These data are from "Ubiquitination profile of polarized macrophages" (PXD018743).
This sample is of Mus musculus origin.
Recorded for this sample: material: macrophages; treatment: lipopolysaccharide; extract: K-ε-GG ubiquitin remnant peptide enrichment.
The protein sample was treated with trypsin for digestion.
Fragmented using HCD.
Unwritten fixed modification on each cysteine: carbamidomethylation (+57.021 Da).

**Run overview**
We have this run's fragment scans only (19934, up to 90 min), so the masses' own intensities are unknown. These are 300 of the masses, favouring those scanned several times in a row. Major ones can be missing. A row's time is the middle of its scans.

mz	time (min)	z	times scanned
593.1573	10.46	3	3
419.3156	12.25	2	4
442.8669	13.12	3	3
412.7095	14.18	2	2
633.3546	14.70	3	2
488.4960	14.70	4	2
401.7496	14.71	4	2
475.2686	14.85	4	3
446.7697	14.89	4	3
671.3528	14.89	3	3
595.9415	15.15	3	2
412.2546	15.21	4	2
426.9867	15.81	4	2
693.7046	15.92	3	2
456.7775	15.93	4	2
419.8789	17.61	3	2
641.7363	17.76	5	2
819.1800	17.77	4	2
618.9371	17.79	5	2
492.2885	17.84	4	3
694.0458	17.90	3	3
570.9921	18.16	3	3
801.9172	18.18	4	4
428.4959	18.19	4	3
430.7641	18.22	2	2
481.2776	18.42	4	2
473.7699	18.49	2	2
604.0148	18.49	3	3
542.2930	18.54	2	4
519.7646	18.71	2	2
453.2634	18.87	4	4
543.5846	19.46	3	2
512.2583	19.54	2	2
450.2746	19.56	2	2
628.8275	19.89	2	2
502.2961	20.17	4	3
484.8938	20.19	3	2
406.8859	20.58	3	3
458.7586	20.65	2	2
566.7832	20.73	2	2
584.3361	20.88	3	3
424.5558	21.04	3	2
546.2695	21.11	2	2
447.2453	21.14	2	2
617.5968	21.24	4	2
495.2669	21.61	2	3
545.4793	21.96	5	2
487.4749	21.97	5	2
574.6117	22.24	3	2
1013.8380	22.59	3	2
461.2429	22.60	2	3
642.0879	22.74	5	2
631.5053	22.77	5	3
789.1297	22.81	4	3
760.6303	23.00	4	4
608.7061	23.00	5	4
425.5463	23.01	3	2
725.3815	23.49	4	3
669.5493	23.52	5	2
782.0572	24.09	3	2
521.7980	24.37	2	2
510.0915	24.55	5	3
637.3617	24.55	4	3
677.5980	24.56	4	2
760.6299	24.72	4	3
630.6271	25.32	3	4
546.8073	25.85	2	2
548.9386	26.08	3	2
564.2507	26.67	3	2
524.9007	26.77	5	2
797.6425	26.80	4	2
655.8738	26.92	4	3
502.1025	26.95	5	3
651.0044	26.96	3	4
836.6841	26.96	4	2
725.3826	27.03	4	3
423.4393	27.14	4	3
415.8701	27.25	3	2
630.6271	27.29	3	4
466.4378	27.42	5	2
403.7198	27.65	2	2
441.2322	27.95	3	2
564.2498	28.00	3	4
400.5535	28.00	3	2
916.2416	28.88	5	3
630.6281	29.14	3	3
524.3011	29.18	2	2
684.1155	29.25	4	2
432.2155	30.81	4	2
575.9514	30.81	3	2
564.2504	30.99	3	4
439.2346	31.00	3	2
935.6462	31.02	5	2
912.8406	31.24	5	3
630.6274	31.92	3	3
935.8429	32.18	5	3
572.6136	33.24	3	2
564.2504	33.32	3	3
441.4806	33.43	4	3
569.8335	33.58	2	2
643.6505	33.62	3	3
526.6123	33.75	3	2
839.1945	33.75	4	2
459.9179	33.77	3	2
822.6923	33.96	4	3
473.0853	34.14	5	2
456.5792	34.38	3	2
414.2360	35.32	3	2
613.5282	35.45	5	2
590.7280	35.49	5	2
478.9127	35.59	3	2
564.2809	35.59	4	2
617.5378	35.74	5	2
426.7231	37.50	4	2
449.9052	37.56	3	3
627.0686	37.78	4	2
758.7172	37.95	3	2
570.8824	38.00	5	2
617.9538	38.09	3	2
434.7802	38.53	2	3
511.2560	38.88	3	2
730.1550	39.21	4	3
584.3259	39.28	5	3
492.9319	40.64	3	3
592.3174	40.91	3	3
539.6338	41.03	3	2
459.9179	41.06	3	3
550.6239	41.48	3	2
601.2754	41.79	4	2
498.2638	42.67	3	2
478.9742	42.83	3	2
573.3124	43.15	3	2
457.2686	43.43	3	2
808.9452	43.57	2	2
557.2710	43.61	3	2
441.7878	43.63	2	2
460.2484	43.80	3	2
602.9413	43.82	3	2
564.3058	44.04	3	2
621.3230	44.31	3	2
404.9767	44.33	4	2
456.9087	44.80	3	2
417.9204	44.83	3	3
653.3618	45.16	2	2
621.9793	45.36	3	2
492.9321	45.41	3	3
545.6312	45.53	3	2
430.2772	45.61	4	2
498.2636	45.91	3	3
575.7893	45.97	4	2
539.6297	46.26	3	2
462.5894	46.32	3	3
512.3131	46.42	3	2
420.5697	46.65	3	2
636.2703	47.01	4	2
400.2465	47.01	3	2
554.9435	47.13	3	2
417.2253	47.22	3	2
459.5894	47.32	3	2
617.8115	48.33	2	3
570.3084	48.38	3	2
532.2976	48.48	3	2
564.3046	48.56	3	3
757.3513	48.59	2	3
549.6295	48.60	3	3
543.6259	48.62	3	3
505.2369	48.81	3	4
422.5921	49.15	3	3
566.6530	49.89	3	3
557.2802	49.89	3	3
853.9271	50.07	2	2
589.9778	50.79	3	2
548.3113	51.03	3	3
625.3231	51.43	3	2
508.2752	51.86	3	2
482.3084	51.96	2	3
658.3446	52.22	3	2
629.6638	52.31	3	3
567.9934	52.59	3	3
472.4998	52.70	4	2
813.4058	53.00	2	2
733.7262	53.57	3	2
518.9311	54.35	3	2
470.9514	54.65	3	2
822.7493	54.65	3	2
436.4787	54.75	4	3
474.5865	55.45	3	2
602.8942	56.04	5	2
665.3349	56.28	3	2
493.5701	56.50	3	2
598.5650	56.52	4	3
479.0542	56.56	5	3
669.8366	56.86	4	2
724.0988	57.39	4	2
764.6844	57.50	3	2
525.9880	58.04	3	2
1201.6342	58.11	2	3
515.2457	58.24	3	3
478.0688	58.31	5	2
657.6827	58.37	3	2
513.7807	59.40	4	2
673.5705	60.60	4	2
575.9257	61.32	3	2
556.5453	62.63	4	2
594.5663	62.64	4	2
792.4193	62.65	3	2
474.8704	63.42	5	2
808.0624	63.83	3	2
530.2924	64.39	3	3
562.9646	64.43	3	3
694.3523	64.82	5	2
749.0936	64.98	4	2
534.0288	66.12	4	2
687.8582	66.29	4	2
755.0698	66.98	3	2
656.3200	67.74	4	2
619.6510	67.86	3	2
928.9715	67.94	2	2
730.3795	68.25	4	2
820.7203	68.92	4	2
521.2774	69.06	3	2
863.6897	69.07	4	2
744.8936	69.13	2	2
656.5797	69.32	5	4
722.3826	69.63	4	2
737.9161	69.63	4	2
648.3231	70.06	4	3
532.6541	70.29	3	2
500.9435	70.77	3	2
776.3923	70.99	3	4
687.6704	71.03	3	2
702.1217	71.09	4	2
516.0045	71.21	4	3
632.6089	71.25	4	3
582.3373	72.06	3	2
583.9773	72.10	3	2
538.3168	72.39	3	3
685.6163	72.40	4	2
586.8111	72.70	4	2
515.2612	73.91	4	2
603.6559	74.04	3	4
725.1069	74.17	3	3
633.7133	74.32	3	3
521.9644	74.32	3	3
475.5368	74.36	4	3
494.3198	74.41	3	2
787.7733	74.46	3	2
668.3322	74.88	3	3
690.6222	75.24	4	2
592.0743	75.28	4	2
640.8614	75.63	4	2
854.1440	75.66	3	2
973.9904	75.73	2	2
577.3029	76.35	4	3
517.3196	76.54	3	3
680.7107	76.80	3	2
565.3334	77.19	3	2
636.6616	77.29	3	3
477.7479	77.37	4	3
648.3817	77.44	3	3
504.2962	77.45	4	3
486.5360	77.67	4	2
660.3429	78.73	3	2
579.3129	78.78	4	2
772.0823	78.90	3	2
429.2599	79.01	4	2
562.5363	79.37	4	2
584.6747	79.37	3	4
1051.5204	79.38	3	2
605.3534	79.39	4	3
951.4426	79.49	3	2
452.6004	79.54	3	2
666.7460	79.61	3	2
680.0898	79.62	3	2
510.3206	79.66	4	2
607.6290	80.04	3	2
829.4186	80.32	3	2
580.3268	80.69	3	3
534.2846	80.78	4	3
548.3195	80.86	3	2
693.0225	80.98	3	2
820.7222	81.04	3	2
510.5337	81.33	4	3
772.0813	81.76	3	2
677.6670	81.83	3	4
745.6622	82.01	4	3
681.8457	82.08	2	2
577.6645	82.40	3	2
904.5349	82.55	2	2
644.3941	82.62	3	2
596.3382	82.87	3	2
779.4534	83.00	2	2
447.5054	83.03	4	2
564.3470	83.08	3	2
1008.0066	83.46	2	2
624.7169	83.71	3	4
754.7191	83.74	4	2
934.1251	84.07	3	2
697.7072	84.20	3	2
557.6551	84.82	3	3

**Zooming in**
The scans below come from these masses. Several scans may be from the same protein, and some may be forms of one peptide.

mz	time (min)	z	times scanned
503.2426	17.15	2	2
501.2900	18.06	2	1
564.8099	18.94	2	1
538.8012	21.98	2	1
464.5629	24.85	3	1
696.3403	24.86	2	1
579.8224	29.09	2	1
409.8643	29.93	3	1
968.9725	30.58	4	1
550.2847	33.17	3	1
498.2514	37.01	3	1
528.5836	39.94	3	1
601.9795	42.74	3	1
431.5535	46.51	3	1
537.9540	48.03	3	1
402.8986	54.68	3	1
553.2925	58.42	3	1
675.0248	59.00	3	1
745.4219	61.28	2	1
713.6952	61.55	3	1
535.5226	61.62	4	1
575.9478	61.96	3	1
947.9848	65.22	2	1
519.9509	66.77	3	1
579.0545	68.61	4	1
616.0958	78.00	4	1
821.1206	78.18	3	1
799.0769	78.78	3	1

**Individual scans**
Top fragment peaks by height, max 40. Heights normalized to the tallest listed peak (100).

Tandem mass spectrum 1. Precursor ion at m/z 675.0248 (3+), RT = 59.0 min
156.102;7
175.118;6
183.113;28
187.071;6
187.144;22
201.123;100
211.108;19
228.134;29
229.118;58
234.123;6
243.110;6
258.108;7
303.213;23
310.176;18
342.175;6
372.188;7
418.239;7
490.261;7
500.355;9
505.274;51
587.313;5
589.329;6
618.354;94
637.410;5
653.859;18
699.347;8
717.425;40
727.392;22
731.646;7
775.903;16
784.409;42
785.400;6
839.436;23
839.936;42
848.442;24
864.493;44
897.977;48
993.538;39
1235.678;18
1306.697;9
Peptide call: EVVQNFAK[+114.0429]EFVISDRK, 99%
Protein: Coactosin-like protein (Cotl1, Q9CQI6)
What each peak is: a2 at 201.123, y5 at 618.354, b2 at 229.118, y4 at 505.274, y14 2+ at 897.977, y7 at 864.493, y13-NH3 2+ at 839.936, y12 2+ at 784.409, y6 at 717.425, y8 at 993.538, internal VQ at 228.134, y13 2+ at 848.442, y13-H2O 2+ at 839.436, y2 at 303.213, y11 2+ at 727.392, b2-H2O at 211.108, y9 at 1235.678, b3-H2O at 310.176, y10 2+ at 653.859, y12-NH3 2+ at 775.903, y10 at 1306.697, b6-H2O at 699.347, internal K[+114.0429]E at 372.188, y3 at 418.239, internal VQN at 342.175, internal QN at 243.110

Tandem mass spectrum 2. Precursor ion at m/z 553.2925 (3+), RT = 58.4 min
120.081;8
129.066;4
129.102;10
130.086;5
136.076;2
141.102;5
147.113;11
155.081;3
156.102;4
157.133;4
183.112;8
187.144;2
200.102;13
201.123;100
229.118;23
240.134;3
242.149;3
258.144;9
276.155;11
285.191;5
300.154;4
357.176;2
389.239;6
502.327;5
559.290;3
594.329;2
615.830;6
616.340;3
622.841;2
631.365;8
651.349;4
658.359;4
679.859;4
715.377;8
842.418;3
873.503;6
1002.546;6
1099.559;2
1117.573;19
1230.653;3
Peptide call: DLAGALDEK[+114.0429]ELIEK, 99%
Protein: ADP-ribosylation factor-like protein 8A (Arl8a, Q8VEH3)
What each peak is: a2 at 201.123, b2 at 229.118, y8 at 1117.573, internal AGA at 200.102, y2 at 276.155, y1 at 147.113, y1-H2O at 129.102, y2-H2O at 258.144, y12 2+ at 715.377, y5 at 631.365, y3 at 389.239, y6 at 873.503, y9 2+ at 615.830, y7 at 1002.546, y1-NH3 at 130.086, y4 at 502.327, y11 2+ at 679.859, internal AG at 129.066, y10 2+ at 651.349, b3 at 300.154, y8 2+ at 559.290, y9 at 1230.653, internal LAG at 242.149, b4 at 357.176, y8-H2O at 1099.559

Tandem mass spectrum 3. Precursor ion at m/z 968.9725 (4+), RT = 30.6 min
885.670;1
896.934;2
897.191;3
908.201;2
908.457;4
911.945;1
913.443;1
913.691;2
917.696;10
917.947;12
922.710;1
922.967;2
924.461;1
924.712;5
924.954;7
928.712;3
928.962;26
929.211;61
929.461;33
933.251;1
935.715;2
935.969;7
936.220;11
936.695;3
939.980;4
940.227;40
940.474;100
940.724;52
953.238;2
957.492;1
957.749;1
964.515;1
Peptide call: no peptide assigned

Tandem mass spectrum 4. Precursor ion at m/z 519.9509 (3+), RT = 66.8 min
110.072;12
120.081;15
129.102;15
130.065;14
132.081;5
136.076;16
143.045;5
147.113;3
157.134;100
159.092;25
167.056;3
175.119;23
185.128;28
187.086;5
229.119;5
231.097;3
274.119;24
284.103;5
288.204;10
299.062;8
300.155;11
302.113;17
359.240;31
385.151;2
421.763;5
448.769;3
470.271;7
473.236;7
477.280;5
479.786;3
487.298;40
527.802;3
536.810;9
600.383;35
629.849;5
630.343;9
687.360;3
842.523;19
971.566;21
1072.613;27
Peptide call: ALDWTEK[+114.0429]LQALR, 99%
Protein: Programmed cell death protein 2-like (Pdcd2l, Q8C5N5)
What each peak is: a2 at 157.134, y4 at 487.298, y5 at 600.383, y3 at 359.240, b2 at 185.128, y8 at 1072.613, W immonium at 159.092, internal DW-CO at 274.119, y1 at 175.119, y7 at 971.566, y6 at 842.523, internal DW at 302.113, b3 at 300.155, y2 at 288.204, y8 2+ at 536.810, y4-NH3 at 470.271, internal TEK[+114.0429] at 473.236, y6 2+ at 421.763, y9 2+ at 629.849, y7-H2O 2+ at 477.280, internal LD at 229.119, internal TE at 231.097, y8-H2O 2+ at 527.802, y10 2+ at 687.360

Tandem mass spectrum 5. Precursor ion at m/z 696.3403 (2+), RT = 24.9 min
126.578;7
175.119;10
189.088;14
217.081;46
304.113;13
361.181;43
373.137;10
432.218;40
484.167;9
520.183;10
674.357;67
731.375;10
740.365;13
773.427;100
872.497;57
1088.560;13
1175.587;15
Peptide call: TDSSEVVK[+114.0429]AGER, 99%
Protein: E3 ubiquitin-protein ligase UHRF2 (Uhrf2, Q7TMI3)
What each peak is: y6 at 773.427, y5 at 674.357, y7 at 872.497, b2 at 217.081, y3 at 361.181, y4 at 432.218, y10 at 1175.587, a2 at 189.088, b3 at 304.113, y9 at 1088.560, y1 at 175.119, b4-H2O at 373.137, b5 at 520.183

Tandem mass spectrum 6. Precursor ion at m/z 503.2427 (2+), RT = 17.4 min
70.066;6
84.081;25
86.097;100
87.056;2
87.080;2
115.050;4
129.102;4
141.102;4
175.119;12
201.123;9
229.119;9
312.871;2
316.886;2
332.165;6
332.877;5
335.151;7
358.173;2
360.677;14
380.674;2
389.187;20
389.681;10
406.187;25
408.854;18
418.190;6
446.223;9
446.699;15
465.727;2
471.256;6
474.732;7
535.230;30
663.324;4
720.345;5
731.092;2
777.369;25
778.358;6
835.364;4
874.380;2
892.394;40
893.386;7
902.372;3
Peptide call: IDK[+114.0429]EACR, 99%
Protein: Coactosin-like protein (Cotl1, Q9CQI6)
What each peak is: L/I immonium at 86.097, y6 at 892.394, y4 at 535.230, y5 at 777.369, y3 at 406.187, y5 2+ at 389.187, y6 2+ at 446.699, y1 at 175.119, b2 at 229.119, a2 at 201.123, y2 at 335.151, b3 at 471.256, y5-NH3 2+ at 380.674, y6-H2O at 874.380, internal DK[+114.0429] at 358.173

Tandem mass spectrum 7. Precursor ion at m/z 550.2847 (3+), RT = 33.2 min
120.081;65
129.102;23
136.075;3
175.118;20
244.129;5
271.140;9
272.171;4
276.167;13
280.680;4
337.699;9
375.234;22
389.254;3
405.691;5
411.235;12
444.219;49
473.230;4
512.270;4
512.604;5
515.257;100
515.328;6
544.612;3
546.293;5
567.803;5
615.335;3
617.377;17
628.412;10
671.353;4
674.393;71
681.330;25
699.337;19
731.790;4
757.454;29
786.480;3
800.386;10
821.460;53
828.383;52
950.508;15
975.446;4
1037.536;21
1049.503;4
Peptide call: RATDAPSEFGK[+114.0429]VTR, 99%
Protein: G-protein coupled receptor 84 (Gpr84, Q8CIM5)
What each peak is: b5 at 515.257, y5 at 674.393, F immonium at 120.081, y6 at 821.460, b8 at 828.383, b4 at 444.219, b7-H2O at 681.330, y3 at 375.234, y8 at 1037.536, y1 at 175.118, b7 at 699.337, y4 at 617.377, y7 at 950.508, y2 at 276.167, y6 2+ at 411.235, a8 at 800.386, y5 2+ at 337.699, b8-H2O 2+ at 405.691, y9 2+ at 567.803, b9 at 975.446, prec-NH3 3+ at 544.612

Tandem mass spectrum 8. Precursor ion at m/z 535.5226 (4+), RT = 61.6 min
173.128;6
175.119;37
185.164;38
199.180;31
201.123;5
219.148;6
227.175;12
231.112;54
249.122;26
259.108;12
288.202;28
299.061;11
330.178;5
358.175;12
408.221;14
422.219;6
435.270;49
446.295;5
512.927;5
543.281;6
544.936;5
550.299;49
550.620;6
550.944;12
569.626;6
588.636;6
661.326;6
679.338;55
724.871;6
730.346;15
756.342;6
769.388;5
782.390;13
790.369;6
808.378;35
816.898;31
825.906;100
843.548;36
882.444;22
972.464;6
Peptide call: EFVISDRK[+114.0429]ELEEDFIR, 99%
Protein: Coactosin-like protein (Cotl1, Q9CQI6)
What each peak is: y12 2+ at 825.906, y5 at 679.338, y4 at 550.299, y3 at 435.270, y1 at 175.119, y6 at 808.378, y12-H2O 2+ at 816.898, y2 at 288.202, a2 at 249.122, y13 2+ at 882.444, y11 2+ at 782.390, y12 3+ at 550.944, b2-H2O at 259.108, b3-H2O at 358.175, y6-H2O at 790.369, y10 2+ at 724.871, y5-H2O at 661.326, internal IS-CO at 173.128, y13 3+ at 588.636, internal IS at 201.123

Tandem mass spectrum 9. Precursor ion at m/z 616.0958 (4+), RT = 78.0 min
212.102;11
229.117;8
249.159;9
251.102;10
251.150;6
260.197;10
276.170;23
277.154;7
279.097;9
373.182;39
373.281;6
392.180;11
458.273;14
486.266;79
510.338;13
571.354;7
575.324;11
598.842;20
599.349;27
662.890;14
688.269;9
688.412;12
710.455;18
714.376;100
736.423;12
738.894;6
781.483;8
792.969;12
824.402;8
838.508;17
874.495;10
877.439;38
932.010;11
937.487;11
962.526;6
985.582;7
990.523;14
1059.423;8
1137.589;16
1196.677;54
Peptide call: RSEILDYLFKPNFGASLHILK, 99%
Protein: Galactocerebrosidase (Galc, P54818)
What each peak is: b6 at 714.376, b4 at 486.266, y11 at 1196.677, b3 at 373.182, b7 at 877.439, b5 at 599.349, internal FK at 276.170, y11 2+ at 598.842, y6 at 710.455, y8 at 838.508, b9 at 1137.589, b8 at 990.523, y12 2+ at 662.890, a4 at 458.273, y4 at 510.338, y14 2+ at 792.969, y13 2+ at 736.423, y16 2+ at 932.010, internal PN at 212.102, internal LDY at 392.180, internal DY-CO at 251.102, y2 at 260.197, y15 2+ at 874.495, internal DY at 279.097, internal YL-CO at 249.159, internal LD at 229.117, y9 at 985.582, a5 at 571.354, internal YL at 277.154, internal LH at 251.150, y3 at 373.281, b12 2+ at 738.894, a8 at 962.526

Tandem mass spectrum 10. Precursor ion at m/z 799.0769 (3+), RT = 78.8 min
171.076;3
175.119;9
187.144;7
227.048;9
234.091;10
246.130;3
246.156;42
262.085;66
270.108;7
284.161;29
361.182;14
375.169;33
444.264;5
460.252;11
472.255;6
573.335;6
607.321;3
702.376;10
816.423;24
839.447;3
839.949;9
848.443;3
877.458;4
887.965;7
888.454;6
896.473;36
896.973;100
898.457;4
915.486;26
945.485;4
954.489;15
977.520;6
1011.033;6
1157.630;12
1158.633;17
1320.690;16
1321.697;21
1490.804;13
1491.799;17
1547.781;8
Peptide call: TCLIDPGFGLYK[+114.0429]VNELVDAR isolated at M+1, 99%
Protein: E3 ubiquitin-protein ligase UHRF2 (Uhrf2, Q7TMI3)
What each peak is: y15 2+ M+1 at 896.973, b2 at 262.085, y2 at 246.156, y15 2+ at 896.473, b3 at 375.169, y8 at 915.486, y7 at 816.423, y10 M+1 at 1321.697, y9 M+1 at 1158.633, y12 M+1 at 1491.799, y10 at 1320.690, y3 at 361.182, y12 at 1490.804, y9 at 1157.630, y4 at 460.252, y6 at 702.376, a2 at 234.091, y1 at 175.119, internal DPG at 270.108, y15-NH3 2+ at 887.965, y5 at 573.335, internal PGFGL at 472.255, y8-NH3 at 898.457

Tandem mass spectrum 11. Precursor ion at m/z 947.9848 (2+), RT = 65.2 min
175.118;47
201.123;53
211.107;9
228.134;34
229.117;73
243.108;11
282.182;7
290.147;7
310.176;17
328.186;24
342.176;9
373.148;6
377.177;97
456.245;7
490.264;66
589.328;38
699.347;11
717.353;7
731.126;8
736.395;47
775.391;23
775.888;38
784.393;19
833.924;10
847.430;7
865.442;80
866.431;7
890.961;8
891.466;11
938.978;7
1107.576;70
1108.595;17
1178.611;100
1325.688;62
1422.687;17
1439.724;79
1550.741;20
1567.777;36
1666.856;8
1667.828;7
Against scan 1, this peptide measures about 128.10 Da lighter. Shared peaks include that scan's b2. Shifted by that mass: that scan's y2 to 175.118 (y1 here), y3 to 290.147 (y2 here), y4 to 377.177 (y3 here), y5 to 490.264 (y4 here), y6 to 589.328 (y5 here).
Peptide call: EVVQNFAK[+114.0429]EFVISDR, 99%
Protein: Coactosin-like protein (Cotl1, Q9CQI6)
What each peak is: y9 at 1178.611, y3 at 377.177, y7 at 865.442, y11 at 1439.724, b2 at 229.117, y8 at 1107.576, y4 at 490.264, y10 at 1325.688, a2 at 201.123, y1 at 175.118, y6 at 736.395, y12-NH3 2+ at 775.888, y5 at 589.328, y12 at 1567.777, internal VQ at 228.134, b3 at 328.186, y12-H2O 2+ at 775.391, y12-NH3 at 1550.741, y12 2+ at 784.393, b3-H2O at 310.176, y11-NH3 at 1422.687, b6-H2O at 699.347, internal QN at 243.108, y13 2+ at 833.924, b2-H2O at 211.107, internal VQN at 342.176, y13 at 1666.856, prec-H2O 2+ at 938.978, b4 at 456.245, b6 at 717.353, y7-H2O at 847.430, y2 at 290.147

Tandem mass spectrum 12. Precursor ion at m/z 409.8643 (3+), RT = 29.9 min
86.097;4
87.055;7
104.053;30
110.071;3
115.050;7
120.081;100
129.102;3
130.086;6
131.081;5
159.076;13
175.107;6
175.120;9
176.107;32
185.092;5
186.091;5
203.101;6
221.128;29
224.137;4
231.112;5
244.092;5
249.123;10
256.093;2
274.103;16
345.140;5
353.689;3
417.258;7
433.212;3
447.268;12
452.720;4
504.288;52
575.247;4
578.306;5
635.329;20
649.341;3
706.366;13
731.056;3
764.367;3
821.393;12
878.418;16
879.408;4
Peptide call: FTTGDAMSK[+114.0429]R, 99%
Protein: Coactosin-like protein (Cotl1, Q9CQI6)
What each peak is: F immonium at 120.081, y3 at 504.288, M immonium at 104.053, a2 at 221.128, y4 at 635.329, internal TGD at 274.103, y7 at 878.418, y5 at 706.366, internal TG at 159.076, y6 at 821.393, b2 at 249.123, y1 at 175.120, y2 at 417.258, internal TT at 203.101, internal TT-CO at 175.107, internal TGDA at 345.140, internal TG-CO at 131.081, b2-H2O at 231.112, internal TT-H2O at 185.092, internal GDA at 244.092, b6-H2O at 575.247, y5 2+ at 353.689, internal TGD-H2O at 256.093

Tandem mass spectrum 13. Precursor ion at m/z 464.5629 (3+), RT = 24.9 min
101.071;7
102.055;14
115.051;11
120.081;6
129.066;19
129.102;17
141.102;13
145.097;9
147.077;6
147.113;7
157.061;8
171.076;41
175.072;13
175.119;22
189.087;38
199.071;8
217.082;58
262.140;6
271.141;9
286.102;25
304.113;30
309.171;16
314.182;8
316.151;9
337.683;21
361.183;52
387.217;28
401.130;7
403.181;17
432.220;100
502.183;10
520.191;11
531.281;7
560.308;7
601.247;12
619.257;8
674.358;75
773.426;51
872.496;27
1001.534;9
The same neutral mass as scan 5, at another charge and at about the same time. The peaks in common include that scan's b3, b5, y1, y3, y4, y5, y6 and y7.
Peptide call: TDSSEVVK[+114.0429]AGER, 99%
Protein: E3 ubiquitin-protein ligase UHRF2 (Uhrf2, Q7TMI3)
What each peak is: y4 at 432.220, y5 at 674.358, b2 at 217.082, y3 at 361.183, y6 at 773.426, a2 at 189.087, b3 at 304.113, y6 2+ at 387.217, y7 at 872.496, b3-H2O at 286.102, y1 at 175.119, y5 2+ at 337.683, internal AG at 129.066, internal SSEV at 403.181, E immonium at 102.055, internal SS at 175.072, b6-H2O at 601.247, b5 at 520.191, b5-H2O at 502.183, y8 at 1001.534, internal SEV at 316.151, internal SS-H2O at 157.061, internal K[+114.0429]A at 314.182, b6 at 619.257, b2-H2O at 199.071, internal AG-CO at 101.071, internal SS-CO at 147.077

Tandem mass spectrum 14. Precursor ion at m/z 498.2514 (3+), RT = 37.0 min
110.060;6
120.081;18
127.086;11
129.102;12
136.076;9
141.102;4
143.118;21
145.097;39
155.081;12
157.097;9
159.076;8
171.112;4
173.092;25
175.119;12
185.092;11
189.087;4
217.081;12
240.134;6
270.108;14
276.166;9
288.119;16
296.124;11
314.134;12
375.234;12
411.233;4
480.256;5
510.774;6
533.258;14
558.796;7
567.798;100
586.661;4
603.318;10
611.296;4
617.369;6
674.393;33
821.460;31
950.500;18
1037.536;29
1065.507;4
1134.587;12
Compared with scan 7, this peptide measures about 156.10 Da lighter. The peaks in common include that scan's y3, y4, y5, y6, y6 2+, y7, y8 and y9 2+. Moved by the same mass: that scan's b4 to 288.119 (b3 here).
Peptide call: ATDAPSEFGK[+114.0429]VTR, 99%
Protein: G-protein coupled receptor 84 (Gpr84, Q8CIM5)
What each peak is: y9 2+ at 567.798, a2 at 145.097, y5 at 674.393, y6 at 821.460, y8 at 1037.536, b2 at 173.092, F immonium at 120.081, y7 at 950.500, b3 at 288.119, b3-H2O at 270.108, internal TD at 217.081, internal PSE at 314.134, y1 at 175.119, b2-H2O at 155.081, y3 at 375.234, y9 at 1134.587, internal PS at 185.092, internal PSE-H2O at 296.124, y10 2+ at 603.318, y2 at 276.166, internal PS-CO at 157.097, y9-H2O 2+ at 558.796, y4 at 617.369, y6 2+ at 411.233, internal TD-CO at 189.087

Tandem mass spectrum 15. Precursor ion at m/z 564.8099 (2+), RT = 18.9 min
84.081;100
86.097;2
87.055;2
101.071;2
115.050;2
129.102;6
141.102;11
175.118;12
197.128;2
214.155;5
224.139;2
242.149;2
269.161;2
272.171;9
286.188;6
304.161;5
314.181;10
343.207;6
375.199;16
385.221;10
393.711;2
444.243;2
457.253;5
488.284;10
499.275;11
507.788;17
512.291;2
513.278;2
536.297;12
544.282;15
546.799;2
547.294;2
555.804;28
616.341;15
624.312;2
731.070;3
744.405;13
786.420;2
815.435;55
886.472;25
Peptide call: K[+114.0429]AAQQIAER, 99%
Protein: G-protein coupled receptor 84 (Gpr84, Q8CIM5)
What each peak is: y7 at 815.435, prec-H2O 2+ at 555.804, y8 at 886.472, y3 at 375.199, y5 at 616.341, y6 at 744.405, y1 at 175.118, b2 at 314.181, y4 at 488.284, b3 at 385.221, a2 at 286.188, y2 at 304.161, internal QI-CO at 214.155, L/I immonium at 86.097, b4 at 513.278, Q immonium at 101.071, internal QI at 242.149, b5-NH3 at 624.312

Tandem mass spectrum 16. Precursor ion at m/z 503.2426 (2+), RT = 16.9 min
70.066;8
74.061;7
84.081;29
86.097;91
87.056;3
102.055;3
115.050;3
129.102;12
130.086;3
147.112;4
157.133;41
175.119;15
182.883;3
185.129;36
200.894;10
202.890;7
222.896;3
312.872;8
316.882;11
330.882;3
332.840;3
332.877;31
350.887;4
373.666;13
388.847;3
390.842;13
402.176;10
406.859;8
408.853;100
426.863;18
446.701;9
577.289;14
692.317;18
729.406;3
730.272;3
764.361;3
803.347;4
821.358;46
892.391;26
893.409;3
Peptide call: LAEDCK[+114.0429]R, 90%
Protein: Coiled-coil and C2 domain-containing protein 1A (Cc2d1a, Q8K1A6)
What each peak is: L/I immonium at 86.097, y5 at 821.358, a2 at 157.133, b2 at 185.129, y6 at 892.391, y4 at 692.317, y1 at 175.119, y3 at 577.289, y5-H2O 2+ at 402.176, y6 2+ at 446.701, y5-H2O at 803.347, E immonium at 102.055

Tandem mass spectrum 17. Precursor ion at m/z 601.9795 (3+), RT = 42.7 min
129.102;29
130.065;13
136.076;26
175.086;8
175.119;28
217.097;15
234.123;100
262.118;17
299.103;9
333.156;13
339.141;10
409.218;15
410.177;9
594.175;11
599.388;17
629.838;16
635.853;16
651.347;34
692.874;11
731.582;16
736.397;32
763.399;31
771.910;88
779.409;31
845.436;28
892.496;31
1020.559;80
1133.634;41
Peptide call: NFASNHIQLQK[+114.0429]YAR, 99%
Protein: Cytoplasmic polyadenylation element-binding protein 4 (Cpeb4, Q7TN98)
What each peak is: a2 at 234.123, y12 2+ at 771.910, y7 at 1020.559, y8 at 1133.634, y4 at 651.347, y11 2+ at 736.397, y6 at 892.496, y5 at 779.409, y12-NH3 2+ at 763.399, y13 2+ at 845.436, y1 at 175.119, Y immonium at 136.076, b2 at 262.118, y9 2+ at 635.853, y3 at 409.218, b3 at 333.156, y10 2+ at 692.874, internal SNH at 339.141, internal ASNH at 410.177

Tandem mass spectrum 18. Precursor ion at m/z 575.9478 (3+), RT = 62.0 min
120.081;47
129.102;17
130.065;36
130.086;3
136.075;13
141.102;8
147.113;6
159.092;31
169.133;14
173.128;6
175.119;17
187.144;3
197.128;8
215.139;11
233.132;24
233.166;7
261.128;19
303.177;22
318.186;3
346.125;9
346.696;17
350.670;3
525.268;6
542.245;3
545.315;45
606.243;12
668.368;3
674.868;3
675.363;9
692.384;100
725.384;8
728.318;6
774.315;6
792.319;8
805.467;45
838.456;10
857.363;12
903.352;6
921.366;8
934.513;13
Peptide call: M[+15.9949]LTEDWEIFK[+114.0429]QR, 99%
Protein: Protein FAM193A (Fam193a, Q8CGI1)
What each peak is: y4 at 692.384, F immonium at 120.081, y3 at 545.315, y5 at 805.467, W immonium at 159.092, a2 at 233.132, y2 at 303.177, b2 at 261.128, y4 2+ at 346.696, y1 at 175.119, y6 at 934.513, b5 at 606.243, b7-CH4SO at 857.363, internal LT at 215.139, y4-NH3 at 675.363, internal TED at 346.125, b2-CH4SO at 197.128, b7 at 921.366, b6 at 792.319, b7-H2O at 903.352, b6-H2O at 774.315, b5-CH4SO at 542.245, internal LT-CO at 187.144

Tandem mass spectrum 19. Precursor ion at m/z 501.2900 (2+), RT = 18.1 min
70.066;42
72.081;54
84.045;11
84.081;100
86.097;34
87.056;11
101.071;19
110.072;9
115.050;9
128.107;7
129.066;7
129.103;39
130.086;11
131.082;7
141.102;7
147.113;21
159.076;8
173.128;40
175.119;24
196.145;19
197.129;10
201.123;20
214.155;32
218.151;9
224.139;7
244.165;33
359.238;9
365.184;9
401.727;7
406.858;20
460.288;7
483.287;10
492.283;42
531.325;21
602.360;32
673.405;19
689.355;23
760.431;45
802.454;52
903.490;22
Peptide call: QLSAAAK[+114.0429]AK, 99%
Protein: Protein FAM193A (Fam193a, Q8CGI1)
What each peak is: K-NH3 immonium at 84.081, y7 at 760.431, prec-H2O 2+ at 492.283, y1-H2O at 129.103, L/I immonium at 86.097, y5 at 602.360, a2 at 214.155, y1 at 147.113, y4 at 531.325, y2-NH3 at 201.123, a1 at 101.071, y6 at 673.405, Q-NH3 immonium at 84.045, y1-NH3 at 130.086, y2 at 218.151, y3 at 460.288, b2-H2O at 224.139

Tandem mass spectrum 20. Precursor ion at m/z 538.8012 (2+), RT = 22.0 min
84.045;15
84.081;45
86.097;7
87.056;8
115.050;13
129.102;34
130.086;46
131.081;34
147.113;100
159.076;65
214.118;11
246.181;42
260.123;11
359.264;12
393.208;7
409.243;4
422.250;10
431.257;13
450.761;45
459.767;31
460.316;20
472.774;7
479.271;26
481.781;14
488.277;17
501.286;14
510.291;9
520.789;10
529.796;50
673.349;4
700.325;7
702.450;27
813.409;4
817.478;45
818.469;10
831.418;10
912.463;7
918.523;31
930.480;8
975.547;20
Peptide call: TGTDK[+114.0429]TLVK, 99%
Protein: Coactosin-like protein (Cotl1, Q9CQI6)
What each peak is: y1 at 147.113, b2 at 159.076, prec-H2O 2+ at 529.796, y1-NH3 at 130.086, K-NH3 immonium at 84.081, y6 at 817.478, y7-H2O 2+ at 450.761, y2 at 246.181, y1-H2O at 129.102, a2 at 131.081, y7 2+ at 459.767, y7 at 918.523, y5 at 702.450, y8-H2O 2+ at 479.271, y4 at 460.316, y8 at 975.547, y8 2+ at 488.277, y3 at 359.264, b3 at 260.123, b7 at 831.418, b8 at 930.480, L/I immonium at 86.097, b6-H2O at 700.325, b7-H2O at 813.409, y6 2+ at 409.243

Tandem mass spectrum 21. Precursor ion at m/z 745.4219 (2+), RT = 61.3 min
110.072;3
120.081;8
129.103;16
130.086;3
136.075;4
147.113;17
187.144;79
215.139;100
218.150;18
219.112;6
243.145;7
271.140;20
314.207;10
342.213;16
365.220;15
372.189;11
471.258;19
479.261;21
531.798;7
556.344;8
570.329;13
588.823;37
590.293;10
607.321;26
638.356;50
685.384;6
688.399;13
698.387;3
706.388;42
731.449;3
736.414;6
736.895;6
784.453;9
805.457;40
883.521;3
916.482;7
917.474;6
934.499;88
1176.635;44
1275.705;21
Peptide call: TLVK[+114.0429]EVVQNFAK, 99%
Protein: Coactosin-like protein (Cotl1, Q9CQI6)
What each peak is: b2 at 215.139, y8 at 934.499, a2 at 187.144, y10 2+ at 638.356, y9 at 1176.635, y6 at 706.388, y7 at 805.457, y9 2+ at 588.823, y5 at 607.321, y4 at 479.261, y10 at 1275.705, internal VK[+114.0429]E at 471.258, y2 at 218.150, y1 at 147.113, y1-H2O at 129.103, internal VK[+114.0429] at 342.213, y3 at 365.220, internal K[+114.0429]E at 372.189, b3 at 314.207, y5-NH3 at 590.293, b6 at 784.453, b4 at 556.344, F immonium at 120.081, y8-H2O at 916.482, y8-NH3 at 917.474, prec-H2O 2+ at 736.414, b5 at 685.384, internal FA at 219.112, b7 at 883.521, y1-NH3 at 130.086

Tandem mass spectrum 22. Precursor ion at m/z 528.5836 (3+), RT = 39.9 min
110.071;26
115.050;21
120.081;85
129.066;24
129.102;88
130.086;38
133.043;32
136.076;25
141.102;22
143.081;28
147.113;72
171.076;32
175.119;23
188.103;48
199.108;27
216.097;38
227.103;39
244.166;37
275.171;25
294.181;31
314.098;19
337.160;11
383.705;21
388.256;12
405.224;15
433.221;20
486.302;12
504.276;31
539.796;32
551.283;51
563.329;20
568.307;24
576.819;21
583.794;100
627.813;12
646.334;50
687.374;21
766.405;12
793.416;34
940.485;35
Peptide call: NTDSPEFK[+114.0429]EQFK, 99%
Protein: Coiled-coil and C2 domain-containing protein 1A (Cc2d1a, Q8K1A6)
What each peak is: y8 2+ at 583.794, y1-H2O at 129.102, F immonium at 120.081, y1 at 147.113, y4 at 551.283, a2 at 188.103, internal PE at 227.103, y1-NH3 at 130.086, b2 at 216.097, y6 at 940.485, y5 at 793.416, y2 at 294.181, internal PE-CO at 199.108, b3-NH3 at 314.098

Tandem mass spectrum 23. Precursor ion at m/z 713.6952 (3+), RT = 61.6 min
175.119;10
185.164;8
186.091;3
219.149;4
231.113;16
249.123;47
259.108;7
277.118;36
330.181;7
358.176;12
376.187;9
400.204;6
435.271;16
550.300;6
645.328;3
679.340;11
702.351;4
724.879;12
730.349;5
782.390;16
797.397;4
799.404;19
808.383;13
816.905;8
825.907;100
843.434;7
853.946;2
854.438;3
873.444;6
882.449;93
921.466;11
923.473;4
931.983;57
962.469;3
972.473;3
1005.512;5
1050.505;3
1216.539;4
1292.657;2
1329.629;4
The same neutral mass as scan 8, at another charge and at about the same time. Recurring here: that scan's y3, y4, y5, y6, y10 2+, y11 2+, y12 2+ and y13 2+.
Peptide call: EFVISDRK[+114.0429]ELEEDFIR, 99%
Protein: Coactosin-like protein (Cotl1, Q9CQI6)
What each peak is: y12 2+ at 825.907, y13 2+ at 882.449, y14 2+ at 931.983, a2 at 249.123, b2 at 277.118, y3 at 435.271, y11 2+ at 782.390, y6 at 808.383, b3-H2O at 358.176, y10 2+ at 724.879, y7 at 921.466, y5 at 679.340, y1 at 175.119, b3 at 376.187, y12-H2O 2+ at 816.905, b2-H2O at 259.108, y4 at 550.300, y13-H2O 2+ at 873.444, y15 2+ at 1005.512, y14-NH3 2+ at 923.473, y8 at 1050.505, y9 at 1292.657

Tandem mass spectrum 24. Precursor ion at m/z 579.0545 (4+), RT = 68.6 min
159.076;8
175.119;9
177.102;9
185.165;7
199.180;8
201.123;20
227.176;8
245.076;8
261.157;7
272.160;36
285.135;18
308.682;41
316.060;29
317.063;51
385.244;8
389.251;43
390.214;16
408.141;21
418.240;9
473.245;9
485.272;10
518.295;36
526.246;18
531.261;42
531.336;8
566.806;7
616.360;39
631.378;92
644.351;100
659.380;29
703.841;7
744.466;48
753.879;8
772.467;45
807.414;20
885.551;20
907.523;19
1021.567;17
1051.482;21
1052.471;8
Peptide call: YRGPGIYEDLQNYILEK[+114.0429]K, 99%
Protein: Thioredoxin-related transmembrane protein 4 (Tmx4, Q8C0L0)
What each peak is: b6 at 644.351, y4 at 631.378, y5 at 744.466, y2 at 389.251, b5 at 531.261, a6 at 616.360, y3 at 518.295, internal YED at 408.141, b9 at 1051.482, b7 at 807.414, y6 at 907.523, b9 2+ at 526.246, y7 at 1021.567, internal LEK[+114.0429] at 485.272, internal ED at 245.076, internal IL-CO at 199.180, internal IL at 227.176, y8-NH3 2+ at 566.806, b12 2+ at 703.841

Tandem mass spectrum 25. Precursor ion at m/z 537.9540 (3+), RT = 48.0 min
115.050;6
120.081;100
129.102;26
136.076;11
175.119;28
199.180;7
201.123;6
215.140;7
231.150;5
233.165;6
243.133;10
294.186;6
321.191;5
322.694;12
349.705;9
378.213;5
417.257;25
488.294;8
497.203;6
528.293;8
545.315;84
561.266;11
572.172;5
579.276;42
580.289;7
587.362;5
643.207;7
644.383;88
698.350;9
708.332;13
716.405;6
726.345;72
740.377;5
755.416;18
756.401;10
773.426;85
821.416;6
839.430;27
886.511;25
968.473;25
Peptide call: KTDSFFLEVQK[+114.0429]R, 99%
Protein: Zinc finger ZZ-type and EF-hand domain-containing protein 1 (Zzef1, Q5SSH7)
What each peak is: F immonium at 120.081, y4 at 644.383, y5 at 773.426, y3 at 545.315, b6 at 726.345, b5 at 579.276, y1 at 175.119, b7 at 839.430, y2 at 417.257, b8 at 968.473, y6 at 886.511, y5-H2O at 755.416, b6-H2O at 708.332, y4 2+ at 322.694, b5-H2O at 561.266, internal LE at 243.133, y5-NH3 at 756.401, a6 at 698.350, y3-NH3 at 528.293, internal LE-CO at 215.140, b7-H2O at 821.416, internal DSFF at 497.203, y5-H2O 2+ at 378.213

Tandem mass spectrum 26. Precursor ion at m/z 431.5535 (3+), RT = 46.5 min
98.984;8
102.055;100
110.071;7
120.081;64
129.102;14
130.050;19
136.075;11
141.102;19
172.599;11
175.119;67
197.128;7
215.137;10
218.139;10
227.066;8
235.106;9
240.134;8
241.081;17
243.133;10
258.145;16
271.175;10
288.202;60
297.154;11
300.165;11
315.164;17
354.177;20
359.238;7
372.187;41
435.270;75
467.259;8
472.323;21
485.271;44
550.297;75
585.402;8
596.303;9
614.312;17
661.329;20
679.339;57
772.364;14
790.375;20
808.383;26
Compared with scan 8, the neutral mass is about 846.42 Da lighter. Shared peaks include scan 8's y1, y2, y3, y4, y5 and y6.
Peptide call: K[+114.0429]ELEEDFIR, 99%
Protein: Coactosin-like protein (Cotl1, Q9CQI6)
What each peak is: E immonium at 102.055, y3 at 435.270, y4 at 550.297, y1 at 175.119, F immonium at 120.081, y2 at 288.202, y5 at 679.339, b3 at 485.271, b2 at 372.187, y6 at 808.383, y6-H2O at 790.375, b2-H2O at 354.177, y5-H2O at 661.329, b4 at 614.312, y2-NH3 at 271.175, y3 2+ at 218.139, internal EL-CO at 215.137, internal EL at 243.133, b4-H2O at 596.303, b3-H2O at 467.259

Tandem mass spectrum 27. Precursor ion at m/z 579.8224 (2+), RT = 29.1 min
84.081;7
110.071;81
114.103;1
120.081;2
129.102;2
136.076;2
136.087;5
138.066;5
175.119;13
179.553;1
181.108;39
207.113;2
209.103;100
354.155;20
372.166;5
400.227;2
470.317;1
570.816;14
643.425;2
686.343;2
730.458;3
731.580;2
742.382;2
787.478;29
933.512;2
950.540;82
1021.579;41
Peptide call: HAYGSILK[+114.0429]R, 99%
Protein: G-protein coupled receptor 84 (Gpr84, Q8CIM5)
What each peak is: b2 at 209.103, y7 at 950.540, H immonium at 110.071, y8 at 1021.579, a2 at 181.108, y6 at 787.478, b3-H2O at 354.155, prec-H2O 2+ at 570.816, y1 at 175.119, b3 at 372.166, y5 at 730.458, y2-NH3 at 400.227, y7-NH3 at 933.512, b7 at 742.382, Y immonium at 136.076, y4 at 643.425

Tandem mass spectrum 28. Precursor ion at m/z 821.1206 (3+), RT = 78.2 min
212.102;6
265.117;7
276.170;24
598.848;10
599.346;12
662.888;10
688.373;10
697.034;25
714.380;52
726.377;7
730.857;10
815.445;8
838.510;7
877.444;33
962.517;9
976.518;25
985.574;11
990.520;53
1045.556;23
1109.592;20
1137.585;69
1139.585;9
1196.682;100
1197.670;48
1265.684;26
The same neutral mass as scan 9, in a different charge state and at about the same time. Recurring here: scan 9's b7, b8, b9, y8, y9, y11, y11 2+ and y12 2+.
Peptide call: RSEILDYLFKPNFGASLHILK, 90%
Protein: Galactocerebrosidase (Galc, P54818)
What each peak is: y11 at 1196.682, b9 at 1137.585, b8 at 990.520, b6 at 714.380, b7 at 877.444, b10 at 1265.684, b17 2+ at 976.518, internal FK at 276.170, a9 at 1109.592, b5 at 599.346, y9 at 985.574, y12 2+ at 662.888, y11 2+ at 598.848, prec-NH3 3+ at 815.445, y8 at 838.510, internal PN at 212.102

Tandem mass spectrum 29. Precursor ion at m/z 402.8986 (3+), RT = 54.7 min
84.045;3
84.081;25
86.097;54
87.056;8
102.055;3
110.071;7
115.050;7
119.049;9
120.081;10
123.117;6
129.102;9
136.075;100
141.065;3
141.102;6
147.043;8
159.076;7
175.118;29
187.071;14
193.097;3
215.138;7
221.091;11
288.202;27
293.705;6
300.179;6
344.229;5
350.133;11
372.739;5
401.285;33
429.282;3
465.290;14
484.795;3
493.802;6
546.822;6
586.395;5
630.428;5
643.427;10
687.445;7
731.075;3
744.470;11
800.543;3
Peptide call: YGELTK[+114.0429]LLR, 99%
Protein: Coiled-coil and C2 domain-containing protein 1A (Cc2d1a, Q8K1A6)
What each peak is: Y immonium at 136.075, L/I immonium at 86.097, y3 at 401.285, y1 at 175.118, y2 at 288.202, internal GE at 187.071, y5 at 744.470, b2 at 221.091, b3 at 350.133, y4 at 643.427, internal LT at 215.138, internal GE-CO at 159.076, y7 2+ at 493.802, y5 2+ at 372.739, y6 2+ at 429.282, E-H2O immonium at 84.045, y7-H2O 2+ at 484.795, E immonium at 102.055, a2 at 193.097

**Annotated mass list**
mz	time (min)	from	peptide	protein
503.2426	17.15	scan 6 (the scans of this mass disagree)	IDK[+114.0429]EACR	Cotl1
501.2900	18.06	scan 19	QLSAAAK[+114.0429]AK	Fam193a
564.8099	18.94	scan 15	K[+114.0429]AAQQIAER	Gpr84
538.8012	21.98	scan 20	TGTDK[+114.0429]TLVK	Cotl1
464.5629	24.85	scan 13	TDSSEVVK[+114.0429]AGER	Uhrf2
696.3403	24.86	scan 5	TDSSEVVK[+114.0429]AGER	Uhrf2
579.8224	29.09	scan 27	HAYGSILK[+114.0429]R	Gpr84
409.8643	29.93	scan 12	FTTGDAMSK[+114.0429]R	Cotl1
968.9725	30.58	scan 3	unknown	-
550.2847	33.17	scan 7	RATDAPSEFGK[+114.0429]VTR	Gpr84
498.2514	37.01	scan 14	ATDAPSEFGK[+114.0429]VTR	Gpr84
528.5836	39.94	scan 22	NTDSPEFK[+114.0429]EQFK	Cc2d1a
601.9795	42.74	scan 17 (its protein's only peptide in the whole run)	NFASNHIQLQK[+114.0429]YAR	Cpeb4 (rests on one peptide)
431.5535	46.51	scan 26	K[+114.0429]ELEEDFIR	Cotl1
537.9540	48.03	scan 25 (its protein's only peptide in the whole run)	KTDSFFLEVQK[+114.0429]R	Zzef1 (rests on one peptide)
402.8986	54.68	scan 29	YGELTK[+114.0429]LLR	Cc2d1a
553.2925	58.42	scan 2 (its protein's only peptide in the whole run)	DLAGALDEK[+114.0429]ELIEK	Arl8a (rests on one peptide)
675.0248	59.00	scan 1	EVVQNFAK[+114.0429]EFVISDRK	Cotl1
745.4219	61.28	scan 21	TLVK[+114.0429]EVVQNFAK	Cotl1
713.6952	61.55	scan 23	EFVISDRK[+114.0429]ELEEDFIR	Cotl1
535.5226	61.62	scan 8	EFVISDRK[+114.0429]ELEEDFIR	Cotl1
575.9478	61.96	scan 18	M[+15.9949]LTEDWEIFK[+114.0429]QR	Fam193a
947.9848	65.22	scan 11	EVVQNFAK[+114.0429]EFVISDR	Cotl1
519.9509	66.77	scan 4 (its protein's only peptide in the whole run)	ALDWTEK[+114.0429]LQALR	Pdcd2l (rests on one peptide)
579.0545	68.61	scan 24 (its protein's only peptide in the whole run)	YRGPGIYEDLQNYILEK[+114.0429]K	Tmx4 (rests on one peptide)
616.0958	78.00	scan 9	RSEILDYLFKPNFGASLHILK	Galc
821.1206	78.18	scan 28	RSEILDYLFKPNFGASLHILK	Galc
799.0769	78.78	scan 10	TCLIDPGFGLYK[+114.0429]VNELVDAR isolated at M+1	Uhrf2

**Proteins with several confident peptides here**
- Scans 1, 6, 8, 11, 12, 20, 21, 23 and 26: 8 peptides of Coactosin-like protein (Cotl1, Q9CQI6). These scans cover residues 5-11, 64-73 and 94-126 of its 142 residues.
- Scans 5, 10 and 13: 2 peptides of E3 ubiquitin-protein ligase UHRF2 (Uhrf2, Q7TMI3). These scans cover residues 118-137 and 395-406 of its 803 residues.
- Scans 7, 14, 15 and 27: 4 peptides of G-protein coupled receptor 84 (Gpr84, Q8CIM5). These scans cover residues 281-289, 306-319 and 379-387 of its 396 residues.
- Scans 16, 22 and 29: 3 peptides of Coiled-coil and C2 domain-containing protein 1A (Cc2d1a, Q8K1A6). These scans cover residues 569-577, 605-611 and 697-708 of its 943 residues.
- Scans 18 and 19: 2 peptides of Protein FAM193A (Fam193a, Q8CGI1). These scans cover residues 8-16 and 155-166 of its 1231 residues.